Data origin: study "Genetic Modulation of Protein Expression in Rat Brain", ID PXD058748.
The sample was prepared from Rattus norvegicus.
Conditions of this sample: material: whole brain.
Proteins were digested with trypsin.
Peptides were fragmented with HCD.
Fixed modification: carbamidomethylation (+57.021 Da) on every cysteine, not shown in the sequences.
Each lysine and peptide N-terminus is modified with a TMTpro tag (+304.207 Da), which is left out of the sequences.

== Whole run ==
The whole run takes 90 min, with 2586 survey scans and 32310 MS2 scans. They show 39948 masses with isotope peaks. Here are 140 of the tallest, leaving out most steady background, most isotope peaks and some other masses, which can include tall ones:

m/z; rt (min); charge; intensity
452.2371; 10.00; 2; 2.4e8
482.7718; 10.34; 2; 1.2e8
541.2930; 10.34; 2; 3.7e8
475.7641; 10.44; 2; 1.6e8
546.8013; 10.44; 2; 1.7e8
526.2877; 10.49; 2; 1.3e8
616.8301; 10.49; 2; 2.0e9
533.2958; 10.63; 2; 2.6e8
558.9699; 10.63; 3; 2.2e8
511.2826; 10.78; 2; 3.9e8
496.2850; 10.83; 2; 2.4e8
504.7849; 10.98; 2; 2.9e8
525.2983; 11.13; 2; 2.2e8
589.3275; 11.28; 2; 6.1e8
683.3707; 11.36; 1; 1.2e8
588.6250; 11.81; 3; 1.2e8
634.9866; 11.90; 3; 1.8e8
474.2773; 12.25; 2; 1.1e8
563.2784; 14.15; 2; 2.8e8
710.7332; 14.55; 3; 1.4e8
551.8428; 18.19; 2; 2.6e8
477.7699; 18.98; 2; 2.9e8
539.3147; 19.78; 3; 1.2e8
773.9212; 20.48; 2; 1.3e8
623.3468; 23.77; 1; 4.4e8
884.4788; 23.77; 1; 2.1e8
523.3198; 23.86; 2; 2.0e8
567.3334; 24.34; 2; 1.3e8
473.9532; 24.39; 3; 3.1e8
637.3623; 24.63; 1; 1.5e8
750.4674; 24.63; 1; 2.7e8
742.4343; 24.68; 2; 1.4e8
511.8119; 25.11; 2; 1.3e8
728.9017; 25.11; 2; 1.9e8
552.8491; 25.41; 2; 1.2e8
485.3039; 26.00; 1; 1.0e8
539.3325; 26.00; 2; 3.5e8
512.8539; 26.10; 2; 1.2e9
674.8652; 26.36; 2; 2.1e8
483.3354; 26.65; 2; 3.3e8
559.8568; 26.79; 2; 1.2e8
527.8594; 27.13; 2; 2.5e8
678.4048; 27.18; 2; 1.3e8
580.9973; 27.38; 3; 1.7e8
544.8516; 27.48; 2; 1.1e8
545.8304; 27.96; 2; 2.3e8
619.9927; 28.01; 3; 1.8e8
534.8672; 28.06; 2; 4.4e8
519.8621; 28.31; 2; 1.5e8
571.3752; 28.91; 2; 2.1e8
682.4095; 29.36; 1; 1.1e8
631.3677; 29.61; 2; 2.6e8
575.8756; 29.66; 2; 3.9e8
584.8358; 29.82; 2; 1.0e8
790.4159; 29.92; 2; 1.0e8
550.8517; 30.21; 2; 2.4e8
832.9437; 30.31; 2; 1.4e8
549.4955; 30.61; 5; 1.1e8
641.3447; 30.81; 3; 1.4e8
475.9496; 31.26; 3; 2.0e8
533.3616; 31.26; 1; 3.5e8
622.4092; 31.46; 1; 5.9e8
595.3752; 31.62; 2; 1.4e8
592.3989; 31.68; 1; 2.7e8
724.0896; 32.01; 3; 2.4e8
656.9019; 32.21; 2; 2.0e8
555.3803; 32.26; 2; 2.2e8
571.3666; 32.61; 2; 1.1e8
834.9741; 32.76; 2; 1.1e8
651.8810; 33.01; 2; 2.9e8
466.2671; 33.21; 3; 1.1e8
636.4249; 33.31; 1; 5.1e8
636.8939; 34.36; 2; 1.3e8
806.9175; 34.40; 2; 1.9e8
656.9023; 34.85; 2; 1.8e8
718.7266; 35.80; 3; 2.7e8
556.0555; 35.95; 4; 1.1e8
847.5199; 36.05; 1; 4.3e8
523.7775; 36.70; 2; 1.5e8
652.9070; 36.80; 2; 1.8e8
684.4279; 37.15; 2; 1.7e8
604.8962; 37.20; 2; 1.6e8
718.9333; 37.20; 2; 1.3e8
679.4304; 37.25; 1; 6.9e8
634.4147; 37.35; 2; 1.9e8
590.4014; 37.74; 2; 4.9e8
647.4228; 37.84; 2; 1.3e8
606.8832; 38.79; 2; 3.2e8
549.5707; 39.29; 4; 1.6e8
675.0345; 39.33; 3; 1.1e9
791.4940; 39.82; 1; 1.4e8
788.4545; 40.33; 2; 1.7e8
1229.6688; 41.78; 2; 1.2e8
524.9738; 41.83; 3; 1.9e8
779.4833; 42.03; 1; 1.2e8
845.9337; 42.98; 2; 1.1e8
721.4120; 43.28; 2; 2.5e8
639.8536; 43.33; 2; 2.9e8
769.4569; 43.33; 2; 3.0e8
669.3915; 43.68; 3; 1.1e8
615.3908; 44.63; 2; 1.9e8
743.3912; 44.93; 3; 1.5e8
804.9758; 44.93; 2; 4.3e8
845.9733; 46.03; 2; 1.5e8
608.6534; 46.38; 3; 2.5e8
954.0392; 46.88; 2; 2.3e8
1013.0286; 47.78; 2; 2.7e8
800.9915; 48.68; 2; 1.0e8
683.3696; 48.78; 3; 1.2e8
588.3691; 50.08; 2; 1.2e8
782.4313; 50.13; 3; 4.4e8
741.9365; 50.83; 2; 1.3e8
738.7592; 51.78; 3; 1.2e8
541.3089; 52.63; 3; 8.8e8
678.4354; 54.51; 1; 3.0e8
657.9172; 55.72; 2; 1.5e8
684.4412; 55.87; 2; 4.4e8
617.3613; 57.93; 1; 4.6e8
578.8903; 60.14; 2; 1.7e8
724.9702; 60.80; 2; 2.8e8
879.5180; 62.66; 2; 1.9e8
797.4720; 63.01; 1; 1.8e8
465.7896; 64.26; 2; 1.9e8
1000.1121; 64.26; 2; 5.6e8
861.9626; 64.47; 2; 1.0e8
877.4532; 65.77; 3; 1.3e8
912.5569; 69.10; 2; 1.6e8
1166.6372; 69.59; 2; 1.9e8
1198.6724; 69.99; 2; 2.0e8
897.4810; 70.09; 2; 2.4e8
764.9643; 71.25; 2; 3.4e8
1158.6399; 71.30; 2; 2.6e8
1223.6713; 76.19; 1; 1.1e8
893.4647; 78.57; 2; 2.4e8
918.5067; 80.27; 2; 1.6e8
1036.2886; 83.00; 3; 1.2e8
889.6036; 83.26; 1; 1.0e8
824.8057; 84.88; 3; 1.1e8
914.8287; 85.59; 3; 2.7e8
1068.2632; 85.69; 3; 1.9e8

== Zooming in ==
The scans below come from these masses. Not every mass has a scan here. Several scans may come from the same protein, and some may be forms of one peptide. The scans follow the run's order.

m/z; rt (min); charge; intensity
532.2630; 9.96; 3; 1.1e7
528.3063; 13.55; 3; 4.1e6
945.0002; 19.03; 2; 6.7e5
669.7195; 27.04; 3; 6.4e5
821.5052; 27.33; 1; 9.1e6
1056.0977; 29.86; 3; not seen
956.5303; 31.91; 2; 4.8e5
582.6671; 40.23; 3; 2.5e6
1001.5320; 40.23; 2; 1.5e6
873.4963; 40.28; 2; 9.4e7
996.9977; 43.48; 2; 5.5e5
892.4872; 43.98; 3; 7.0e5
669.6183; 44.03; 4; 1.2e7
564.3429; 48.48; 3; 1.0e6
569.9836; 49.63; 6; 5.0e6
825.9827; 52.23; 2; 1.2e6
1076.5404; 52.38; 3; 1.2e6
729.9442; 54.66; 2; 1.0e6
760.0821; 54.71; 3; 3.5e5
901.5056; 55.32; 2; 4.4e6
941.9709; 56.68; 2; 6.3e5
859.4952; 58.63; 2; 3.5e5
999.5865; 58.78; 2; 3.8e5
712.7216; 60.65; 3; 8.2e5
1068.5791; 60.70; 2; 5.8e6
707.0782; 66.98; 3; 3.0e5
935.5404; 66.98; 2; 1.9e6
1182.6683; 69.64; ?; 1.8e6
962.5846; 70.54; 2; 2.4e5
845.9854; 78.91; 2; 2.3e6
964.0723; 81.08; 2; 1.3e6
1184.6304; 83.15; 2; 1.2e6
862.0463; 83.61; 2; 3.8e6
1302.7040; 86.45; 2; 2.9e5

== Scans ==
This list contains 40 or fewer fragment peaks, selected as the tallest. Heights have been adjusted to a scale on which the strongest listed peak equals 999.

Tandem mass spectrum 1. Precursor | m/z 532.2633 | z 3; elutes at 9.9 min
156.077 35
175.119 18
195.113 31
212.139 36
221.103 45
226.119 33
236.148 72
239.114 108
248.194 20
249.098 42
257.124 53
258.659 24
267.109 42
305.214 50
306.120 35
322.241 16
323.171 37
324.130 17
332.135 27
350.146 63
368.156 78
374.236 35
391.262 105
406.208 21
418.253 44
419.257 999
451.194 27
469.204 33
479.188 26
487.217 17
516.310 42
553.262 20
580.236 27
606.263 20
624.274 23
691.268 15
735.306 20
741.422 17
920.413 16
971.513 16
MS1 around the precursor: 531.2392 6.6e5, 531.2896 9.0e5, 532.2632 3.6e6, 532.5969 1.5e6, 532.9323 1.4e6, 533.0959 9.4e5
Best match: NPPQTEHTEHT - 99%
Annotated peaks: {"y2": 257.124, "y4": 487.217, "y5": 624.274, "b1": 419.257, "b2": 516.310, "b4": 741.422, "b6": 971.513, "y2-H2O": 239.114, "y3-H2O": 368.156, "y4-H2O": 469.204, "y5-H2O": 606.263, "y6-H2O": 735.306, "a1": 391.262, "int. PP": 195.113, "int. PQ": 226.119, "int. EH-H2O": 249.098, "int. EH": 267.109, "int. PPQ": 323.171, "int. PPQTE": 553.262, "whole tag": 305.214}

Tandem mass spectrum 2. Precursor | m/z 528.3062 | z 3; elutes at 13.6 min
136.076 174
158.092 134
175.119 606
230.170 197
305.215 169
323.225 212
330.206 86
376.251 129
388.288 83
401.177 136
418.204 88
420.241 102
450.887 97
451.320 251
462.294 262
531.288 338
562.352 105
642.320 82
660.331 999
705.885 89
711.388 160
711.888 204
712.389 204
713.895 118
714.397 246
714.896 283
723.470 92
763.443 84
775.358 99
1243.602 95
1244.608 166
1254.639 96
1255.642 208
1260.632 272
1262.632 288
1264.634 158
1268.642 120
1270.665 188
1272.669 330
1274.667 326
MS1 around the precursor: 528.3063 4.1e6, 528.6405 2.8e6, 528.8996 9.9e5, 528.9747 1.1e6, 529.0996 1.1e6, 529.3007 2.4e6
Best match: AKDELNER - 99%
Annotated peaks: {"y1": 175.119, "y3": 418.204, "y4": 531.288, "y5": 660.331, "y6": 775.358, "b1": 376.251, "b3++": 462.294, "y1-NH3": 158.092, "y3-NH3": 401.177, "y5-H2O": 642.320, "whole tag": 305.215}

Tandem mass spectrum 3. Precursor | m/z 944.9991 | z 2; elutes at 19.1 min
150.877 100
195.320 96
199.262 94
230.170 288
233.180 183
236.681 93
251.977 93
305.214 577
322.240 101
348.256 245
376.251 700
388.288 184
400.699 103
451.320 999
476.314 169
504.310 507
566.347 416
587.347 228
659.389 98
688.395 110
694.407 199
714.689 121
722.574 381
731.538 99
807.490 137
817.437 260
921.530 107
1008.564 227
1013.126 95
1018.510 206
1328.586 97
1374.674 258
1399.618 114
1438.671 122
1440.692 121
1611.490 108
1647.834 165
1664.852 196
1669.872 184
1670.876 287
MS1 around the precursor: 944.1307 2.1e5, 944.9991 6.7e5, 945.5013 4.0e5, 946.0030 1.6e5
Best match: AQM(ox)TESNLQDK - 99%
Annotated peaks: {"y1": 451.320, "y2": 566.347, "y3": 694.407, "y4": 807.490, "y5": 921.530, "y6": 1008.564, "b1": 376.251, "b2": 504.310, "b10": 1438.671, "b3-CH4SO": 587.347, "b4-CH4SO": 688.395, "b5-CH4SO": 817.437, "b7-CH4SO": 1018.510, "b10-CH4SO": 1374.674, "a1": 348.256, "a2": 476.314, "whole tag": 305.214}

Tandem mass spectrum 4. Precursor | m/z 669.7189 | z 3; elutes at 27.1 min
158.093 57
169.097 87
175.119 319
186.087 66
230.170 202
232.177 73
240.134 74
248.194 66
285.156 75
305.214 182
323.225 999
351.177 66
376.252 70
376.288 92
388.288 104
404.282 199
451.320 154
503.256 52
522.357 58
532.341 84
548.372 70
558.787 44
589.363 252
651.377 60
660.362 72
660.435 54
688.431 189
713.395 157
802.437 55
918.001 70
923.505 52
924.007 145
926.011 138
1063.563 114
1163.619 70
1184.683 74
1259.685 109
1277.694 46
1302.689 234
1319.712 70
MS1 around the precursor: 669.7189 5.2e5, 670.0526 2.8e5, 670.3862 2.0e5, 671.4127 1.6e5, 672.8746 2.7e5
Best match: VQGVPAAPNRPIAQER - 90%
Annotated peaks: {"y1": 175.119, "y4": 503.256, "y6": 713.395, "y12": 1319.712, "y12++": 660.362, "y15++": 802.437, "b1": 404.282, "b2": 532.341, "b3": 589.363, "b4": 688.431, "y1-NH3": 158.093, "y9-NH3": 1063.563, "y12-NH3": 1302.689, "a1": 376.288, "a4": 660.435, "int. PAA": 240.134, "int. QGV": 285.156, "whole tag": 305.214}

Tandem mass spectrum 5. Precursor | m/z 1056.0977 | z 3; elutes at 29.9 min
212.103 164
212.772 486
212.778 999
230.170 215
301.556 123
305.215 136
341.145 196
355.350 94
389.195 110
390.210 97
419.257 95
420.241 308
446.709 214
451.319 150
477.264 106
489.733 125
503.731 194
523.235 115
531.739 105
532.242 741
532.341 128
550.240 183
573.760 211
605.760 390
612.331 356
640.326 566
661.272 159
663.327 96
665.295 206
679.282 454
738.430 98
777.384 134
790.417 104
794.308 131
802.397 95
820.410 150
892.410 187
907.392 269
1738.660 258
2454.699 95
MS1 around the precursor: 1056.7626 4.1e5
Best match: DGYHDNGM(ox)FAPGGESCEDIDECGTGR - 99%
Annotated peaks: {"y4": 390.210, "y5": 550.240, "y6": 679.282, "y7": 794.308, "y8": 907.392, "y16": 1738.660, "b1": 420.241, "b2": 477.264, "b3": 640.326, "b4": 777.384, "b4++": 389.195, "b5": 892.410, "b5++": 446.709, "b6++": 503.731, "b7++": 532.242, "b8++": 605.760, "y6-H2O": 661.272, "b7-H2O++": 523.235, "a3": 612.331, "int. PGG": 212.103, "int. PGGE": 341.145, "whole tag": 305.215}

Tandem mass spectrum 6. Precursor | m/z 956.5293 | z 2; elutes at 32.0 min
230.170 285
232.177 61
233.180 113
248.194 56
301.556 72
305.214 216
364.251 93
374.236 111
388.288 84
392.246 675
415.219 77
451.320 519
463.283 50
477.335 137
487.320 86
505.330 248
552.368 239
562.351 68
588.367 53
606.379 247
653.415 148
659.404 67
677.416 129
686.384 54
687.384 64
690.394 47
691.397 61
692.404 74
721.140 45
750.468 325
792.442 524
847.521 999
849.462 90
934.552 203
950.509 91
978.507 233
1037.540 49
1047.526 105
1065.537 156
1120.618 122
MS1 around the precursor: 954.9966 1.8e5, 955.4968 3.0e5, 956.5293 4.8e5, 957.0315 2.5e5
Best match: SITADGESPPTTK - 99%
Annotated peaks: {"y1": 451.320, "y2": 552.368, "y3": 653.415, "y4": 750.468, "y5": 847.521, "y6": 934.552, "y8": 1120.618, "b1": 392.246, "b2": 505.330, "b3": 606.379, "b4": 677.416, "b5": 792.442, "b6": 849.462, "b7": 978.507, "b8": 1065.537, "b2-H2O": 487.320, "b3-H2O": 588.367, "b4-H2O": 659.404, "b8-H2O": 1047.526, "a1": 364.251, "a2": 477.335, "a7": 950.509, "a8": 1037.540, "whole tag": 305.214}

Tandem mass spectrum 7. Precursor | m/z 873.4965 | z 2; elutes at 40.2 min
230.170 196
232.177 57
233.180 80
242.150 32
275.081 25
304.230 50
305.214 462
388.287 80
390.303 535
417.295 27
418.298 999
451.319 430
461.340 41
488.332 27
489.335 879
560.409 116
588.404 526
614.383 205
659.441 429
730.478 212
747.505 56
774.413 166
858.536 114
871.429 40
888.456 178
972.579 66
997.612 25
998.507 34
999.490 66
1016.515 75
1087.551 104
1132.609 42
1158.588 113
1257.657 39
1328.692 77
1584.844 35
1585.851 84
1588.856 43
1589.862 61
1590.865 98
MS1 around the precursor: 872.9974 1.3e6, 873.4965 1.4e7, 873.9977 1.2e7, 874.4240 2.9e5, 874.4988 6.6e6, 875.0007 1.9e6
Best match: IAVAAQNCYK - 99%
Annotated peaks: {"y1": 451.319, "y2": 614.383, "y3": 774.413, "y4": 888.456, "y5": 1016.515, "y6": 1087.551, "y7": 1158.588, "y8": 1257.657, "y9": 1328.692, "b1": 418.298, "b2": 489.335, "b3": 588.404, "b4": 659.441, "b5": 730.478, "b6": 858.536, "b7": 972.579, "b8": 1132.609, "y4-NH3": 871.429, "y5-NH3": 999.490, "a1": 390.303, "a2": 461.340, "a3": 560.409, "int. AVA": 242.150, "int. NC": 275.081, "whole tag": 305.214}

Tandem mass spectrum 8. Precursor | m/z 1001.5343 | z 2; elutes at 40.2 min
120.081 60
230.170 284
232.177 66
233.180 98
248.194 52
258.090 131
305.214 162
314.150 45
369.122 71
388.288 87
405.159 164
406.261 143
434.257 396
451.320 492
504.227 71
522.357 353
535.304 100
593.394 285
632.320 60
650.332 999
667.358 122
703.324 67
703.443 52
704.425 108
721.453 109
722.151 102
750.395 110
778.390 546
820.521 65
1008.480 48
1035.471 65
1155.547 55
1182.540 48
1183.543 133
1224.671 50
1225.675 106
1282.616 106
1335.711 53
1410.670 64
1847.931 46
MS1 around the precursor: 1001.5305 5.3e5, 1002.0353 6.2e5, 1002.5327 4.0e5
Best match: ETDQPCFVQAAK - 99%
Annotated peaks: {"y1": 451.320, "y2": 522.357, "y3": 593.394, "y4": 721.453, "y5": 820.521, "y8": 1224.671, "b1": 434.257, "b2": 535.304, "b3": 650.332, "b4": 778.390, "b6": 1035.471, "b7": 1182.540, "y4-H2O": 703.443, "y4-NH3": 704.425, "y9-NH3": 1335.711, "b3-H2O": 632.320, "a1": 406.261, "a4": 750.395, "int. PC": 258.090, "int. PCF": 405.159, "int. PCFV": 504.227, "int. PCFVQA": 703.324, "imm(F)": 120.081, "whole tag": 305.214}

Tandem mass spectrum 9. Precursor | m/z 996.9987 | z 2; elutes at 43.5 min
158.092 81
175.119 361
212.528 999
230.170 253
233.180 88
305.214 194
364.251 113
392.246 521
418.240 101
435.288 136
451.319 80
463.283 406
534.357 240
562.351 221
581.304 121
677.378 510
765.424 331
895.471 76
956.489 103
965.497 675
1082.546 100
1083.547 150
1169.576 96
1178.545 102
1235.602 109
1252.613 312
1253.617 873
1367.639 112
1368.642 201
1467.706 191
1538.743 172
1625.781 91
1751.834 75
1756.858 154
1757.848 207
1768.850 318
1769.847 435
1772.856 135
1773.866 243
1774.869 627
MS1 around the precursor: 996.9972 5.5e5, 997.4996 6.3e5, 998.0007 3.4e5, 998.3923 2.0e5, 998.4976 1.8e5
Best match: SAVDM(ox)SSTEALYAATR - 99%
Annotated peaks: {"y1": 175.119, "y4": 418.240, "y5": 581.304, "y7": 765.424, "y10": 1082.546, "y11": 1169.576, "b1": 392.246, "b2": 463.283, "b3": 562.351, "b4": 677.378, "y1-NH3": 158.092, "y12-CH4SO": 1252.613, "y13-CH4SO": 1367.639, "b10-CH4SO": 1235.602, "a1": 364.251, "a2": 435.288, "a3": 534.357, "whole tag": 305.214}

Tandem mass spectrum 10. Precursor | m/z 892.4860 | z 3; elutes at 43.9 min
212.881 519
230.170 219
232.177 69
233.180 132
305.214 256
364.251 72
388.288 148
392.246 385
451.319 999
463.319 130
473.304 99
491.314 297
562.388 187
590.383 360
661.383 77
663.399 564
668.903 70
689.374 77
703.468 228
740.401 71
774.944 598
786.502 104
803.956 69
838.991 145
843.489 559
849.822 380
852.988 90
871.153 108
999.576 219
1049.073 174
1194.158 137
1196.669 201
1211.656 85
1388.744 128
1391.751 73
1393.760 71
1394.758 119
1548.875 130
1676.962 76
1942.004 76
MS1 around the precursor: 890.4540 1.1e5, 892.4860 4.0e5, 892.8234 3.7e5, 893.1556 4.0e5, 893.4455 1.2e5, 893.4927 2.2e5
Best match: SVVLM(ox)SHLGRPDGVPM(ox)PDK - 90%
Annotated peaks: {"y1": 451.319, "y3": 663.399, "b1": 392.246, "b2": 491.314, "b3": 590.383, "b4": 703.468, "y5-CH4SO": 843.489, "y7-CH4SO": 999.576, "y9-CH4SO": 1211.656, "b2-H2O": 473.304, "b5-CH4SO": 786.502, "b12-CH4SO": 1548.875, "a1": 364.251, "a2": 463.319, "a3": 562.388, "prec-CH4SO+++": 871.153, "whole tag": 305.214}

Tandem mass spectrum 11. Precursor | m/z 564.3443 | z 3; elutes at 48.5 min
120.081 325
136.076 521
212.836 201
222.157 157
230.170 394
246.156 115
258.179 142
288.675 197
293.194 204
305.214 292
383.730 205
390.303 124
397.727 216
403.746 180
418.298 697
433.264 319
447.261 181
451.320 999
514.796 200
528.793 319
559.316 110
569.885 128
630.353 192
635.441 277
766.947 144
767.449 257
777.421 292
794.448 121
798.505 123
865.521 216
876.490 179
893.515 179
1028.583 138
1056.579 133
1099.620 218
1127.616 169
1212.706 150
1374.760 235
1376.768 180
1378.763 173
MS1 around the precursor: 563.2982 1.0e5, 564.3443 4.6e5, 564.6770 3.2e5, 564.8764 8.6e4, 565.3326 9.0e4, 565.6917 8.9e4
Best match: RDAFVYAIK - 99%
Annotated peaks: {"y1": 451.320, "y3": 635.441, "y4": 798.505, "b2++": 288.675, "b4": 794.448, "b4++": 397.727, "b5": 893.515, "b5++": 447.261, "b6": 1056.579, "b6++": 528.793, "b7": 1127.616, "b2-NH3": 559.316, "b3-NH3": 630.353, "b4-NH3": 777.421, "b5-NH3": 876.490, "a5": 865.521, "a6": 1028.583, "a7": 1099.620, "imm(F)": 120.081, "imm(Y)": 136.076, "whole tag": 305.214}

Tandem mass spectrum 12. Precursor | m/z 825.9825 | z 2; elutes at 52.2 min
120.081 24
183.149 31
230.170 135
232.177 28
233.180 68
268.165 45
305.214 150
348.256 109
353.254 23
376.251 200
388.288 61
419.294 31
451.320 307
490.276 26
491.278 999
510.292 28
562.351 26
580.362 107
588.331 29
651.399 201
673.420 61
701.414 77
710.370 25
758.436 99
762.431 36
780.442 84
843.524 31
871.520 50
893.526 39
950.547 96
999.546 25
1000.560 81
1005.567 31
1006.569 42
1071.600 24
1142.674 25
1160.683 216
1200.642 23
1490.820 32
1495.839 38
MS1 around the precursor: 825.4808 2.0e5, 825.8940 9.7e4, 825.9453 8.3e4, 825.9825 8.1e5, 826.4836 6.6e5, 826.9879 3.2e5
Best match: ADPLGLEAEK - 99%
Annotated peaks: {"y1": 451.320, "y2": 580.362, "y3": 651.399, "y4": 780.442, "y5": 893.526, "y6": 950.547, "y8": 1160.683, "b1": 376.251, "b2": 491.278, "b3": 588.331, "b4": 701.414, "b5": 758.436, "b6": 871.520, "b7": 1000.560, "b8": 1071.600, "b9": 1200.642, "y2-H2O": 562.351, "y4-H2O": 762.431, "y8-H2O": 1142.674, "a1": 348.256, "a4": 673.420, "a6": 843.524, "int. PLG": 268.165, "int. PLGLE": 510.292, "whole tag": 305.214}

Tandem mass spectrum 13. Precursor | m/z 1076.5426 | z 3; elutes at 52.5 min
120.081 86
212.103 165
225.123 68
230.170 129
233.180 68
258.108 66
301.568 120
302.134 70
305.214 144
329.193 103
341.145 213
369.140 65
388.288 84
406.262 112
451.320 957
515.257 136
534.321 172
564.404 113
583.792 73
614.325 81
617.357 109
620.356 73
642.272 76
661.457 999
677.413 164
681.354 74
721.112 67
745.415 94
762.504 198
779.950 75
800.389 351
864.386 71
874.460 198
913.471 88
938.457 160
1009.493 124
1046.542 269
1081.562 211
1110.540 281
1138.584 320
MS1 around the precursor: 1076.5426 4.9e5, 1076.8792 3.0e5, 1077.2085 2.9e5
Best match: TQM(ox)QEAM(ox)TQEVSDVFSDTTTPIK - 90%
Annotated peaks: {"y1": 451.320, "y2": 564.404, "y3": 661.457, "y4": 762.504, "b1": 406.262, "b2": 534.321, "b3": 681.354, "b5": 938.457, "b6": 1009.493, "y14-NH3++": 913.471, "b3-CH4SO": 617.357, "b4-CH4SO": 745.415, "b5-CH4SO": 874.460, "int. QE": 258.108, "int. VSD": 302.134, "imm(F)": 120.081, "whole tag": 305.214}

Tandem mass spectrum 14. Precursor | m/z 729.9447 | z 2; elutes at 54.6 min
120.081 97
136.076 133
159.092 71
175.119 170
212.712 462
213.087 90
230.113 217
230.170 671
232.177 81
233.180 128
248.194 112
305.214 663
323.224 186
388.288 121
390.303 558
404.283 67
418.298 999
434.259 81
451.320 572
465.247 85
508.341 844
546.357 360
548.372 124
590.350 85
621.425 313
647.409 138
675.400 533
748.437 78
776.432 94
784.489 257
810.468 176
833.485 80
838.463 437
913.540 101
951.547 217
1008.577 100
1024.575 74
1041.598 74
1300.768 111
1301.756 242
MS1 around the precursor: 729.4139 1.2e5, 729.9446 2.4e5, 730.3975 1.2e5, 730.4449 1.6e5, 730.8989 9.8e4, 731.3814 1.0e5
Best match: LQEYLGK - 90%
Annotated peaks: {"y1": 451.320, "y2": 508.341, "y3": 621.425, "y4": 784.489, "y5": 913.540, "y6": 1041.598, "b1": 418.298, "b2": 546.357, "b3": 675.400, "b4": 838.463, "b5": 951.547, "b6": 1008.577, "a1": 390.303, "a3": 647.409, "a4": 810.468, "imm(Y)": 136.076, "whole tag": 305.214}

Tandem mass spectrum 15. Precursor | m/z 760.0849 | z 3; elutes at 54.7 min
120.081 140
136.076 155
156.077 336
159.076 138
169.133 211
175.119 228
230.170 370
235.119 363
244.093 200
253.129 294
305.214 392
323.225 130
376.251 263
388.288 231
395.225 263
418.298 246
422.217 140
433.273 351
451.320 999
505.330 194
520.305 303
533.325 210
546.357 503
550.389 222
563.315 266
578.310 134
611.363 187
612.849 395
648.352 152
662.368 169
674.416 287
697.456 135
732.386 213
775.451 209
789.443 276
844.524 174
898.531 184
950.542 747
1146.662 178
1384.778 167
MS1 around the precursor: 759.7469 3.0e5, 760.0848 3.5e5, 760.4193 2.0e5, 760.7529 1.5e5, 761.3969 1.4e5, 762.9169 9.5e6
Best match: AGLQDASANPVPLESVHIR - 99%
Annotated peaks: {"y1": 175.119, "y5": 611.363, "y8": 950.542, "y10": 1146.662, "b1": 376.251, "b2": 433.273, "b3": 546.357, "b4": 674.416, "b5": 789.443, "whole tag": 305.214}

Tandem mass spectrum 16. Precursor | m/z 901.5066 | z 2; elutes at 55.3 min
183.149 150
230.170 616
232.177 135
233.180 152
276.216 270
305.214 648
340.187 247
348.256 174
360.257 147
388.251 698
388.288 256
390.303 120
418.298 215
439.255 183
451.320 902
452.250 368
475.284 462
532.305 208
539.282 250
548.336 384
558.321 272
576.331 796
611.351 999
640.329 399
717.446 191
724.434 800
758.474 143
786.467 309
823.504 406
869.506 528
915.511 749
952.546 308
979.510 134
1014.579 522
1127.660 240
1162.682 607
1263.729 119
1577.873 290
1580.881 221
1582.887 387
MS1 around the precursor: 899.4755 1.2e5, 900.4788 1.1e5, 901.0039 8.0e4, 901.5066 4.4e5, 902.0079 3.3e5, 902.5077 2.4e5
Best match: M(ox)STPIEVLCK - 99%
Annotated peaks: {"y1": 451.320, "y2": 611.351, "y3": 724.434, "y4": 823.504, "y5": 952.546, "y7": 1162.682, "y8": 1263.729, "b1": 452.250, "b2": 539.282, "b3": 640.329, "b6": 979.510, "b2-CH4SO": 475.284, "b3-CH4SO": 576.331, "b5-CH4SO": 786.467, "b6-CH4SO": 915.511, "b7-CH4SO": 1014.579, "b8-CH4SO": 1127.660, "prec-CH4SO++": 869.506, "int. PIE": 340.187, "int. PIEV": 439.255, "whole tag": 305.214}

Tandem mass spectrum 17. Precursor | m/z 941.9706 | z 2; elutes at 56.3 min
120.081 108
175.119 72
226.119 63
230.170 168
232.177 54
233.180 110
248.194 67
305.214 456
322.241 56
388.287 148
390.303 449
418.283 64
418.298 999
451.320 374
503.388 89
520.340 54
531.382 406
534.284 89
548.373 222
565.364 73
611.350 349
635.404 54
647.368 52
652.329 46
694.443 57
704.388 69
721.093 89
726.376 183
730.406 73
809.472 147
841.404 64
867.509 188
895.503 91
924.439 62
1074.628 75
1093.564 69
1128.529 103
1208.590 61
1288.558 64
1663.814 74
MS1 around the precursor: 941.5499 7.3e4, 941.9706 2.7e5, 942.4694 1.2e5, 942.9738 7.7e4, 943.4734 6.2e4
Best match: LICGFM(ox)DDCK - 99%
Annotated peaks: {"y1": 451.320, "y2": 611.350, "y3": 726.376, "y4": 841.404, "b1": 418.298, "b2": 531.382, "b5": 895.503, "y5-CH4SO": 924.439, "y7-CH4SO": 1128.529, "y8-CH4SO": 1288.558, "b7-CH4SO": 1093.564, "b8-CH4SO": 1208.590, "a1": 390.303, "a2": 503.388, "a5": 867.509, "imm(F)": 120.081, "whole tag": 305.214}

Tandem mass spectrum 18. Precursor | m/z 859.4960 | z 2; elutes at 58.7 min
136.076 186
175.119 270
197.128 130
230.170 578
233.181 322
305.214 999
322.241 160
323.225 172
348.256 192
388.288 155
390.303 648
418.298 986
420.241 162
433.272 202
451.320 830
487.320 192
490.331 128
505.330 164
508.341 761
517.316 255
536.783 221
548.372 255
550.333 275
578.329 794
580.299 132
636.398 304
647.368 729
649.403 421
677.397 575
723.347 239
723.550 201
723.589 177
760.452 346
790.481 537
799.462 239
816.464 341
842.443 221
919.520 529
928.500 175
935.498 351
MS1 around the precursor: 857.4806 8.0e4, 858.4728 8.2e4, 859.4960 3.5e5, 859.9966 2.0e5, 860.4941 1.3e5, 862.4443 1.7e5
Best match: LCVLEYQGK - 99%
Annotated peaks: {"y1": 451.320, "y2": 508.341, "y3": 636.398, "y4": 799.462, "y5": 928.500, "b1": 418.298, "b2": 578.329, "b3": 677.397, "b4": 790.481, "b5": 919.520, "y2-H2O": 490.331, "a1": 390.303, "a2": 550.333, "a3": 649.403, "imm(Y)": 136.076, "whole tag": 305.214}

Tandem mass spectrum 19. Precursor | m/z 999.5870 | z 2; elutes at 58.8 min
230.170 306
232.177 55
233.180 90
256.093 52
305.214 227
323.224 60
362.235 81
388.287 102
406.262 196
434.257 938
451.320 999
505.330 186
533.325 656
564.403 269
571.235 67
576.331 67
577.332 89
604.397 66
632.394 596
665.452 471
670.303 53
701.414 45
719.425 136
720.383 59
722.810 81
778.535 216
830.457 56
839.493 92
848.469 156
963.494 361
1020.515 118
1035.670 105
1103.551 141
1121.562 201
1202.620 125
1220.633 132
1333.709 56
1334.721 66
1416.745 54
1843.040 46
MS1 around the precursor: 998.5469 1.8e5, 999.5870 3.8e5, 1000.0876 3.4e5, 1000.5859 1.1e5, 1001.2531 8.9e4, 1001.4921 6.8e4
Best match: EVVSEDGTVITIK - 99%
Annotated peaks: {"y1": 451.320, "y2": 564.403, "y3": 665.452, "y4": 778.535, "y7": 1035.670, "b1": 434.257, "b2": 533.325, "b3": 632.394, "b4": 719.425, "b5": 848.469, "b6": 963.494, "b7": 1020.515, "b8": 1121.562, "b9": 1220.633, "b10": 1333.709, "b4-H2O": 701.414, "b5-H2O": 830.457, "b8-H2O": 1103.551, "b9-H2O": 1202.620, "b11-H2O": 1416.745, "a1": 406.262, "a2": 505.330, "a3": 604.397, "whole tag": 305.214, "b10 iso1": 1334.721}

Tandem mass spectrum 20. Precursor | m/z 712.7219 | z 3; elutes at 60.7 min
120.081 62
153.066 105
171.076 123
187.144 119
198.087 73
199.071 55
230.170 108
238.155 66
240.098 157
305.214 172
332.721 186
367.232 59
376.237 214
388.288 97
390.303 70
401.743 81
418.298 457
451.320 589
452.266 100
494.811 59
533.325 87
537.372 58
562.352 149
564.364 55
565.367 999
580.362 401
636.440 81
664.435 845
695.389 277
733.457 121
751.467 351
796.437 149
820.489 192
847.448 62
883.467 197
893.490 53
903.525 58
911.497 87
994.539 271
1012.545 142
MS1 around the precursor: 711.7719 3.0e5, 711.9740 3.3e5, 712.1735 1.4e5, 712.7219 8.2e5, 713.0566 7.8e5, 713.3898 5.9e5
Best match: LFVSCTIQSTDEK - 99%
Annotated peaks: {"y1": 451.320, "y2": 580.362, "y3": 695.389, "y4": 796.437, "y5": 883.467, "b1": 418.298, "b2": 565.367, "b3": 664.435, "b4": 751.467, "b5": 911.497, "b6": 1012.545, "y2-H2O": 562.352, "b4-H2O": 733.457, "b5-H2O": 893.490, "b6-H2O": 994.539, "a1": 390.303, "a2": 537.372, "a3": 636.440, "imm(F)": 120.081, "whole tag": 305.214}

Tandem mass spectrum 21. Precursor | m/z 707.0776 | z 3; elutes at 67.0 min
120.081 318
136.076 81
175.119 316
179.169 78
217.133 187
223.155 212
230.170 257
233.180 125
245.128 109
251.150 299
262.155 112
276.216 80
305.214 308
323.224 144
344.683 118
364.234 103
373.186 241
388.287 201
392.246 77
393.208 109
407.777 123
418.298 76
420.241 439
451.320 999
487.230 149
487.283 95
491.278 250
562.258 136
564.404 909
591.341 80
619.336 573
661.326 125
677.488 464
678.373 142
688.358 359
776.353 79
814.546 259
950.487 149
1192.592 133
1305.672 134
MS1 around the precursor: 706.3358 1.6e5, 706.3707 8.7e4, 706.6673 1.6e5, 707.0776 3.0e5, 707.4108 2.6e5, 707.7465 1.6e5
Best match: DAQSPFQNLHLLK - 99%
Annotated peaks: {"y1": 451.320, "y2": 564.404, "y3": 677.488, "y4": 814.546, "y4++": 407.777, "b1": 420.241, "b2": 491.278, "b3": 619.336, "b6": 950.487, "b8": 1192.592, "b9": 1305.672, "b4-H2O": 688.358, "a1": 392.246, "a3": 591.341, "int. PF-CO": 217.133, "int. LH-CO": 223.155, "int. PF": 245.128, "int. LH": 251.150, "int. LHL": 364.234, "int. PFQ": 373.186, "int. PFQN": 487.230, "imm(F)": 120.081, "whole tag": 305.214}

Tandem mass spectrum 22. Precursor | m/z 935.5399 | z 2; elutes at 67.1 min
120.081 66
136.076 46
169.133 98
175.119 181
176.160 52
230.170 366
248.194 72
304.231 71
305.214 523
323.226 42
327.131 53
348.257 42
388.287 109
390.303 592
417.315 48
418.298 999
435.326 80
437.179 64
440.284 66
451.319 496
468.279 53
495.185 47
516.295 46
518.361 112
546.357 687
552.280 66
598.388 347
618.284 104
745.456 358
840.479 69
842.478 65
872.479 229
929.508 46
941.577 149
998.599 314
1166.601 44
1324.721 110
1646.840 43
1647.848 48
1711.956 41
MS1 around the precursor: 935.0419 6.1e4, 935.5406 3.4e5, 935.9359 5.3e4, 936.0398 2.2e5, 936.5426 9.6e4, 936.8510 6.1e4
Best match: IQPNDGPVFFK - 99%
Annotated peaks: {"y1": 451.319, "y2": 598.388, "y3": 745.456, "y5": 941.577, "y6": 998.599, "y9": 1324.721, "b1": 418.298, "b2": 546.357, "b5": 872.479, "b6": 929.508, "a1": 390.303, "a2": 518.361, "int. PND": 327.131, "imm(F)": 120.081, "whole tag": 305.214}

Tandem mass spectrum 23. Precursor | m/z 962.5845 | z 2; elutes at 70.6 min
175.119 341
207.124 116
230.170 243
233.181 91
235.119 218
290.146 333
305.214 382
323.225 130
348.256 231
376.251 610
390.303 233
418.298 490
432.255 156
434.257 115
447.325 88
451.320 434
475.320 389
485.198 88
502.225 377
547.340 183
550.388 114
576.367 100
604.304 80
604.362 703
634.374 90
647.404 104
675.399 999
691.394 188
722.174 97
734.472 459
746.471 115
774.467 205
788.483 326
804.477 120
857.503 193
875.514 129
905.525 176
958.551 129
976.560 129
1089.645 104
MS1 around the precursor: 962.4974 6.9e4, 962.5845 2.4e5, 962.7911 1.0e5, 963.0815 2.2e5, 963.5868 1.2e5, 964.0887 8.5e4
Best match: LESGLTALTPSVK - 99%
Annotated peaks: {"y1": 451.320, "y2": 550.388, "y4": 734.472, "b1": 418.298, "b2": 547.340, "b3": 634.374, "b4": 691.394, "b5": 804.477, "b6": 905.525, "b7": 976.560, "b8": 1089.645, "b7-H2O": 958.551, "a1": 390.303, "whole tag": 305.214}

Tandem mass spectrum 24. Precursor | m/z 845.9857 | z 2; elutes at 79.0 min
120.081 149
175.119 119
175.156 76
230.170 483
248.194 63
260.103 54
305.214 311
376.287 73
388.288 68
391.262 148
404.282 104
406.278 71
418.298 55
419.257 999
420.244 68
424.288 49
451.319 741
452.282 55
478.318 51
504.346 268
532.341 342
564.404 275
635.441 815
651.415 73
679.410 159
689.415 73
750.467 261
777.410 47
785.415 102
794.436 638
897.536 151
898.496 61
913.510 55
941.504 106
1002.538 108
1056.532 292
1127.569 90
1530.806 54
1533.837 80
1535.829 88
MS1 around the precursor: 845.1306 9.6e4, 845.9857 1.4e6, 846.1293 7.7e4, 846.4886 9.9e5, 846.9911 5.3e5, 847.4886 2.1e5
Best match: NIFVM(ox)SDIK - 99%
Annotated peaks: {"y1": 451.319, "y2": 564.404, "b1": 419.257, "b2": 532.341, "b3": 679.410, "b7": 1127.569, "a1": 391.262, "a2": 504.346, "a3": 651.415, "imm(F)": 120.081, "whole tag": 305.214}

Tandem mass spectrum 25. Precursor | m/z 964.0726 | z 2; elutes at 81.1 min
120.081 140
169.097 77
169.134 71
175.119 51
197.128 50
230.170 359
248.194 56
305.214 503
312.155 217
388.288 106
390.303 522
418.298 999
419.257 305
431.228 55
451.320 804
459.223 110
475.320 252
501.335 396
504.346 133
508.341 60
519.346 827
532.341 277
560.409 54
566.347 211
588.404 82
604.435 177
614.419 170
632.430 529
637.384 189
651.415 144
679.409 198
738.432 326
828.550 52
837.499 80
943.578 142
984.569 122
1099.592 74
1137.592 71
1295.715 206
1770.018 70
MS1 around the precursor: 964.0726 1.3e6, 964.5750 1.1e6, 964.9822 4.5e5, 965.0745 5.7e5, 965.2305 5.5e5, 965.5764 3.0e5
Best match: ITLPVDFVTADK - 99%
Annotated peaks: {"y1": 451.320, "y2": 566.347, "y3": 637.384, "y4": 738.432, "y5": 837.499, "y6": 984.569, "y7": 1099.592, "y9": 1295.715, "b1": 418.298, "b2": 519.346, "b3": 632.430, "b5": 828.550, "b6": 943.578, "b2-H2O": 501.335, "b3-H2O": 614.419, "a1": 390.303, "a3": 604.435, "int. PV-CO": 169.134, "int. PV": 197.128, "int. PVD": 312.155, "int. PVDF": 459.223, "imm(F)": 120.081, "whole tag": 305.214}

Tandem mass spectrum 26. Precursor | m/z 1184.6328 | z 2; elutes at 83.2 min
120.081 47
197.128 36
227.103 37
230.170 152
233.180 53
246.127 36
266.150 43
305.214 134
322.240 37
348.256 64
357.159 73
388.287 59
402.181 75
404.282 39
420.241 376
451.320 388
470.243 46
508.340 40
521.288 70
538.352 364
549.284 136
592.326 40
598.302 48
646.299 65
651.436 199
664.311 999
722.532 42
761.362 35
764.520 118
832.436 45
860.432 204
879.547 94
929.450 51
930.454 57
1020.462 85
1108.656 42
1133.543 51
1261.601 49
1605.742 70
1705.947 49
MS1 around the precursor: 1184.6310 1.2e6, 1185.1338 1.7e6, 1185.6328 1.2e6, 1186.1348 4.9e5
Best match: DEDPVCLQLDDILSK - 99%
Annotated peaks: {"y1": 451.320, "y2": 538.352, "y3": 651.436, "y4": 764.520, "y5": 879.547, "b1": 420.241, "b2": 549.284, "b3": 664.311, "b4": 761.362, "b5": 860.432, "b6": 1020.462, "b7": 1133.543, "b8": 1261.601, "b3-H2O": 646.299, "a2": 521.288, "a5": 832.436, "int. PV": 197.128, "int. PVC": 357.159, "int. CLQ": 402.181, "int. PVCL": 470.243, "int. PVCLQ": 598.302, "whole tag": 305.214}

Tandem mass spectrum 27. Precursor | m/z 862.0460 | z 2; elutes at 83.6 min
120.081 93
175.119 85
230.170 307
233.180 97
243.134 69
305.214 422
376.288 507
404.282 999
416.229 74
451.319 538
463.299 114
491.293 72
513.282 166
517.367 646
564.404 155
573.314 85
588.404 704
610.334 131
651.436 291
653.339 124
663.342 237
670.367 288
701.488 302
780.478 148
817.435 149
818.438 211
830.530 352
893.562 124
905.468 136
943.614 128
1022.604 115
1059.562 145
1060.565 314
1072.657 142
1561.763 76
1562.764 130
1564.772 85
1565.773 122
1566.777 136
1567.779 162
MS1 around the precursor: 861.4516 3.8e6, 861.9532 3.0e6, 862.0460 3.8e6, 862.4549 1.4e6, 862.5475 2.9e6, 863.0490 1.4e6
Best match: VLAIELESLK - 99%
Annotated peaks: {"y1": 451.319, "y2": 564.404, "y3": 651.436, "y4": 780.478, "y5": 893.562, "y6": 1022.604, "b1": 404.282, "b2": 517.367, "b3": 588.404, "b4": 701.488, "b5": 830.530, "b6": 943.614, "b7": 1072.657, "a1": 376.288, "int. IE": 243.134, "whole tag": 305.214}
Likely interfering peptide: WGDIEFPPPFGR, charge 2, m/z 861.45; its peaks: y1 175.119, y5 573.314, b3 663.342, y6 670.367, y7 817.435, b5 905.468, y9 1059.562

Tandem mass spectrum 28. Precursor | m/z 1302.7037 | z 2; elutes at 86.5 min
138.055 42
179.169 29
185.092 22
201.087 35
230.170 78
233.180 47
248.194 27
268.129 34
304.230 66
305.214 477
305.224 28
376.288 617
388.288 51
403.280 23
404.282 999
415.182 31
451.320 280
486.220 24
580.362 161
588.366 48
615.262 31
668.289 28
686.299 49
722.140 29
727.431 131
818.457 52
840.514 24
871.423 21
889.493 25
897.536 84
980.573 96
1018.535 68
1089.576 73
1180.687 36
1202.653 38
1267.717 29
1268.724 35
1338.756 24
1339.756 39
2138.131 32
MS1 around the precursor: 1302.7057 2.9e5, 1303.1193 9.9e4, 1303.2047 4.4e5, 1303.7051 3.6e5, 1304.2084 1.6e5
Best match: VPSTEAEALASSLM(ox)GLFEK - 99%
Annotated peaks: {"y1": 451.320, "y2": 580.362, "y3": 727.431, "y4": 840.514, "y5": 897.536, "b1": 404.282, "b3": 588.366, "b5": 818.457, "b6": 889.493, "b7": 1018.535, "b8": 1089.576, "b9": 1202.653, "y6-CH4SO": 980.573, "y8-CH4SO": 1180.687, "y9-CH4SO": 1267.717, "y10-CH4SO": 1338.756, "a1": 376.288, "int. PS": 185.092, "int. EA": 201.087, "int. PSTE": 415.182, "int. PSTEA": 486.220, "int. PSTEAE": 615.262, "whole tag": 305.214, "y9-CH4SO iso1": 1268.724, "y10-CH4SO iso1": 1339.756}

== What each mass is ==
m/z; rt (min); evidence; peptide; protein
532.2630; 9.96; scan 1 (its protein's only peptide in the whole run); NPPQTEHTEHT; Ces1c (rests on one peptide)
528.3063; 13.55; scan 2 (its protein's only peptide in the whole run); AKDELNER; Rlbp1 (rests on one peptide)
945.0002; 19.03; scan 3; AQM(ox)TESNLQDK; Syne1
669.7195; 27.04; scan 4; VQGVPAAPNRPIAQER; Kalrn
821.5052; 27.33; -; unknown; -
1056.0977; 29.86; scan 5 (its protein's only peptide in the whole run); DGYHDNGM(ox)FAPGGESCEDIDECGTGR; Nell2 (rests on one peptide)
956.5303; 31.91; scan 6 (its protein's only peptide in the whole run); SITADGESPPTTK; Cacna1c (rests on one peptide)
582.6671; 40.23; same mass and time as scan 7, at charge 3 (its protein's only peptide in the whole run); IAVAAQNCYK; Tpi1 (rests on one peptide)
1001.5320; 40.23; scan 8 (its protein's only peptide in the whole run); ETDQPCFVQAAK; Trim46 (rests on one peptide)
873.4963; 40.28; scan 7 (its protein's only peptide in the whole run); IAVAAQNCYK; Tpi1 (rests on one peptide)
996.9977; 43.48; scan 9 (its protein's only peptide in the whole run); SAVDM(ox)SSTEALYAATR; Qrsl1 (rests on one peptide)
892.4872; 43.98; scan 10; SVVLM(ox)SHLGRPDGVPM(ox)PDK; Pgk1
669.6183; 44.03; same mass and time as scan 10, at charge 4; SVVLM(ox)SHLGRPDGVPM(ox)PDK; Pgk1
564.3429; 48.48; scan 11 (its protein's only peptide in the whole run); RDAFVYAIK; Tm9sf3 (rests on one peptide)
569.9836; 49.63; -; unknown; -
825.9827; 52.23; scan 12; ADPLGLEAEK; Aldh1l1
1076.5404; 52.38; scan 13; TQM(ox)QEAM(ox)TQEVSDVFSDTTTPIK; Vcl
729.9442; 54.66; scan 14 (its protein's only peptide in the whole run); LQEYLGK; Larp1 (rests on one peptide)
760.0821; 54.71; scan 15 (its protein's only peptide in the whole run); AGLQDASANPVPLESVHIR; Parp4 (rests on one peptide)
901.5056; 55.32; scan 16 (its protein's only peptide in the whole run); M(ox)STPIEVLCK; Csnk1d (rests on one peptide)
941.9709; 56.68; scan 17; LICGFM(ox)DDCK; Glg1
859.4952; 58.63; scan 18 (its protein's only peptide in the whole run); LCVLEYQGK; Pik3ca (rests on one peptide)
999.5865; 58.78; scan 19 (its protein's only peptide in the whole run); EVVSEDGTVITIK; Klhdc4 (rests on one peptide)
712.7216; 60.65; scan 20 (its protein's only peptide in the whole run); LFVSCTIQSTDEK; Them4 (rests on one peptide)
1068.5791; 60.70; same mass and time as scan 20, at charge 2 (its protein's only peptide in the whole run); LFVSCTIQSTDEK; Them4 (rests on one peptide)
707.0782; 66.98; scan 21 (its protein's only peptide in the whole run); DAQSPFQNLHLLK; Cd180 (rests on one peptide)
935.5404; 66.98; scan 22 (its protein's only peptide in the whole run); IQPNDGPVFFK; Cnrip1 (rests on one peptide)
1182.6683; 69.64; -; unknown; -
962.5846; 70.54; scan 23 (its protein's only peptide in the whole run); LESGLTALTPSVK; Arhgef40 (rests on one peptide)
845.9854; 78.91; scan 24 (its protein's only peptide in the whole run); NIFVM(ox)SDIK; Cfap54 (rests on one peptide)
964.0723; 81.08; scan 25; ITLPVDFVTADK; Pgk1
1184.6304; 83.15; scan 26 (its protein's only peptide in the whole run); DEDPVCLQLDDILSK; Txnl4b (rests on one peptide)
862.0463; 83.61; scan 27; VLAIELESLK; Shtn1
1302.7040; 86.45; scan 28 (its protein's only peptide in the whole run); VPSTEAEALASSLM(ox)GLFEK; Gdi2 (rests on one peptide)

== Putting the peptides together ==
- Scans 10 and 25: 2 peptides of Phosphoglycerate kinase 1 (Pgk1, P16617). These scans cover residues 57-75 and 280-291 of its 417 residues.